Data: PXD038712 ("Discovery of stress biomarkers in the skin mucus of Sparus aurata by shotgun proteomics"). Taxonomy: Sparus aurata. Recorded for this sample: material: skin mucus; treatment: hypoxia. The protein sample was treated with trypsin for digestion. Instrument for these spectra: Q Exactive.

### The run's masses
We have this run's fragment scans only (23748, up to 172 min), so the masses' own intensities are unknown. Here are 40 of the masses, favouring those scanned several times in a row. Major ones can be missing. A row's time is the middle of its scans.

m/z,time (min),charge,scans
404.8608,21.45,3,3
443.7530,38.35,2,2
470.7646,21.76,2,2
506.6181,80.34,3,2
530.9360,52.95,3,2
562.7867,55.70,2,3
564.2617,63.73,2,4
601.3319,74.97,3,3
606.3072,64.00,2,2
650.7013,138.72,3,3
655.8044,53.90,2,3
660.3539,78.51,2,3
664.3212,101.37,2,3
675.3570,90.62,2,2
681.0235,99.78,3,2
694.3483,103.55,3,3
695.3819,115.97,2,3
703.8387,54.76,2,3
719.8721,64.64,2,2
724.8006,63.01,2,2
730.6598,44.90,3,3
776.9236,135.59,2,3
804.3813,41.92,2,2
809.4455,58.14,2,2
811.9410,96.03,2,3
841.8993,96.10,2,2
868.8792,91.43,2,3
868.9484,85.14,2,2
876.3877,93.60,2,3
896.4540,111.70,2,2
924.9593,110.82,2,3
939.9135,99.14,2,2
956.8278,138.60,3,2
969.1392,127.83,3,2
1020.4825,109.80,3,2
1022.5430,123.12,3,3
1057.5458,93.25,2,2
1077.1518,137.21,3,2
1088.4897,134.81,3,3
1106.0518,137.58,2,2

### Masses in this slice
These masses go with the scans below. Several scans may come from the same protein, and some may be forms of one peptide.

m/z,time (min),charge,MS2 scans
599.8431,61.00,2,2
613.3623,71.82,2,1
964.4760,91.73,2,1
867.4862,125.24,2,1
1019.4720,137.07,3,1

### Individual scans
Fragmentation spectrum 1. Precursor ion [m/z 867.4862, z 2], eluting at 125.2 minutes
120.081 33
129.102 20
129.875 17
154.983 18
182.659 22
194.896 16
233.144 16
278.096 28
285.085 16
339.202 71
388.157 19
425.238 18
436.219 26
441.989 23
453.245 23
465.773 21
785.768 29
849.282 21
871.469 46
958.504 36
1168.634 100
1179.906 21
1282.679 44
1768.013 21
Identified fragments: 871.469 (y11), 958.504 (y12 +S), 1168.634 (y14 +PL), 1282.679 (y15 +N), 339.202 (b4), 453.245 (int(PGALN))
Candidate peptides: {"IPGALNPLSAAAAAAAAAGR": "90%"}

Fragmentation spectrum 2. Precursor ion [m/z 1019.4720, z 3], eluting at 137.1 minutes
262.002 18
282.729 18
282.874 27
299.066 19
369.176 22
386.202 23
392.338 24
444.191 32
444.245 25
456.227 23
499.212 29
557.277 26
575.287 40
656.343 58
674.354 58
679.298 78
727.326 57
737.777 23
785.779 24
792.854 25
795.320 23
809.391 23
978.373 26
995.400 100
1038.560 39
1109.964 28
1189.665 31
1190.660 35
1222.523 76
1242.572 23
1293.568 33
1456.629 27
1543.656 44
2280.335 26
Identified fragments: 679.298 (y5), 995.400 (y8 +NSD), 1222.523 (y10 +NL), 1293.568 (y11 +A), 1456.629 (y12 +Y), 1543.656 (y13 +S), 575.287 (b6), 674.354 (b7 +V), 978.373 (y8-NH3), 444.191 (b5-H2O), 557.277 (b6-H2O), 656.343 (b7-H2O), 499.212 (int(PTAGGD))
Candidate peptides: {"TGTAMLVPTAGGDLDLSYANLNSDGTC(cam)WR": "90%"}

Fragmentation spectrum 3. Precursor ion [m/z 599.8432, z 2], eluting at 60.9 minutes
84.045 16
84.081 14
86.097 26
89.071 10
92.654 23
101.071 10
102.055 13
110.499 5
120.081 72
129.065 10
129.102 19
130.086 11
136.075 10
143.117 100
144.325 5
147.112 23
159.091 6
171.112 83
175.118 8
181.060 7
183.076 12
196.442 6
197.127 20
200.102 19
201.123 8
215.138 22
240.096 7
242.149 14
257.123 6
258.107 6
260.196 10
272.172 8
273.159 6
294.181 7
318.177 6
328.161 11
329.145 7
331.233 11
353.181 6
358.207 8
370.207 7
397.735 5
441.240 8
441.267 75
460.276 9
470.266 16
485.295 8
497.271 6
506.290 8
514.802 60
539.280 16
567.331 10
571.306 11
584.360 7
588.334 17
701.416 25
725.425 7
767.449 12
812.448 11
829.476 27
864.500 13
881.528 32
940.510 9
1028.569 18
Identified fragments: 147.112 (y1 +K), 260.196 (y2 +L), 331.233 (y3 +A), 460.276 (y4 +E), 588.334 (y5 +Q), 701.416 (y6 +L), 829.476 (y7 +Q), 1028.569 (y9 +AQ), 171.112 (b2 +AV), 242.149 (b3 +A), 370.207 (b4 +Q), 129.102 (y1-H2O), 130.086 (y1-NH3), 571.306 (y5-NH3), 812.448 (y7-NH3), 940.510 (y8-NH3), 470.266 (y8-H2O++), 353.181 (b4-NH3), 143.117 (a2), 328.161 (int(AQQ)), 329.145 (int(QEA)), 84.045 (imm E-H2O), 84.081 (imm K-NH3), 86.097 (imm L/I), 101.071 (imm Q), 102.055 (imm E)
Candidate peptides: {"AVAQQLQEALK": "99%"}

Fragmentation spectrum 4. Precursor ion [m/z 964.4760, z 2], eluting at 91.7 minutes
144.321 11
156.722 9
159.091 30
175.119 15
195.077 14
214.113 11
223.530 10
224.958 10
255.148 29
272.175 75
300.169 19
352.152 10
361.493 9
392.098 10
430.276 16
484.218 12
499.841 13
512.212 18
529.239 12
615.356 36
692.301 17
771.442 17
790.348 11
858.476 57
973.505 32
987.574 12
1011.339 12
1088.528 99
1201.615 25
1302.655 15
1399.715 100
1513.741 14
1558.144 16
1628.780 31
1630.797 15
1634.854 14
Identified fragments: 175.119 (y1 +R), 430.276 (y4 +AAI), 615.356 (y6 +GQ), 771.442 (y8 +GV), 858.476 (y9 +S), 973.505 (y10 +D), 1088.528 (y11 +D), 1201.615 (y12 +I), 1302.655 (y13 +T), 1399.715 (y14 +P), 1628.780 (y16 +DN), 300.169 (b2 +WI), 529.239 (b4 +DN), 512.212 (b4-NH3), 272.175 (a2), 159.091 (imm W)
Candidate peptides: {"WIDNPTIDDSGVGQAAIR": "99%"}

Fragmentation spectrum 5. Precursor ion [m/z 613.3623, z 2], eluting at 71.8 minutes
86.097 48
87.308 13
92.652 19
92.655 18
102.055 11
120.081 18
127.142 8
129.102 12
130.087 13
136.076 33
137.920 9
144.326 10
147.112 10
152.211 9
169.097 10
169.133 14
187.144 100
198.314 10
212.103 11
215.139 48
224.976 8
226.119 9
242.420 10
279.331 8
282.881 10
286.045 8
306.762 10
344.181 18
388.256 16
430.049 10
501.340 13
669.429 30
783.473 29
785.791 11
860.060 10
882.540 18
Identified fragments: 147.112 (y1 +K), 388.256 (y3 +QL), 501.340 (y4 +I), 669.429 (y6 +PA), 783.473 (y7 +N), 882.540 (y8 +V), 215.139 (b2 +TL), 344.181 (b3 +E), 129.102 (y1-H2O), 130.087 (y1-NH3), 187.144 (a2), 169.097 (int(PA)), 212.103 (int(NP)), 86.097 (imm L/I), 102.055 (imm E)
Candidate peptides: {"TLEVNPAIQLK": "99%"}

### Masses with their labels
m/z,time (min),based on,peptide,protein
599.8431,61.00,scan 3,AVAQQLQEALK,VCL
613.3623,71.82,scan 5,TLEVNPAIQLK,ptgdsb.1
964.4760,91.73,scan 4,WIDNPTIDDSGVGQAAIR,VCL
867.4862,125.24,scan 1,IPGALNPLSAAAAAAAAAGR,PTBP2
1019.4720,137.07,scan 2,TGTAMLVPTAGGDLDLSYANLNSDGTC(cam)WR,ptgdsb.1

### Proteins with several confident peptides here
- Scans 2 and 5: 2 peptides of Prostaglandin D2 synthase b, tandem duplicate 1 (ptgdsb.1, A0A671WD66). These scans cover residues 95-123 and 183-193 of its 220 residues.
- Scans 3 and 4: 2 peptides of Vinculin (VCL, A0A671YIS2). These scans cover residues 503-520 and 571-581 of its 1066 residues.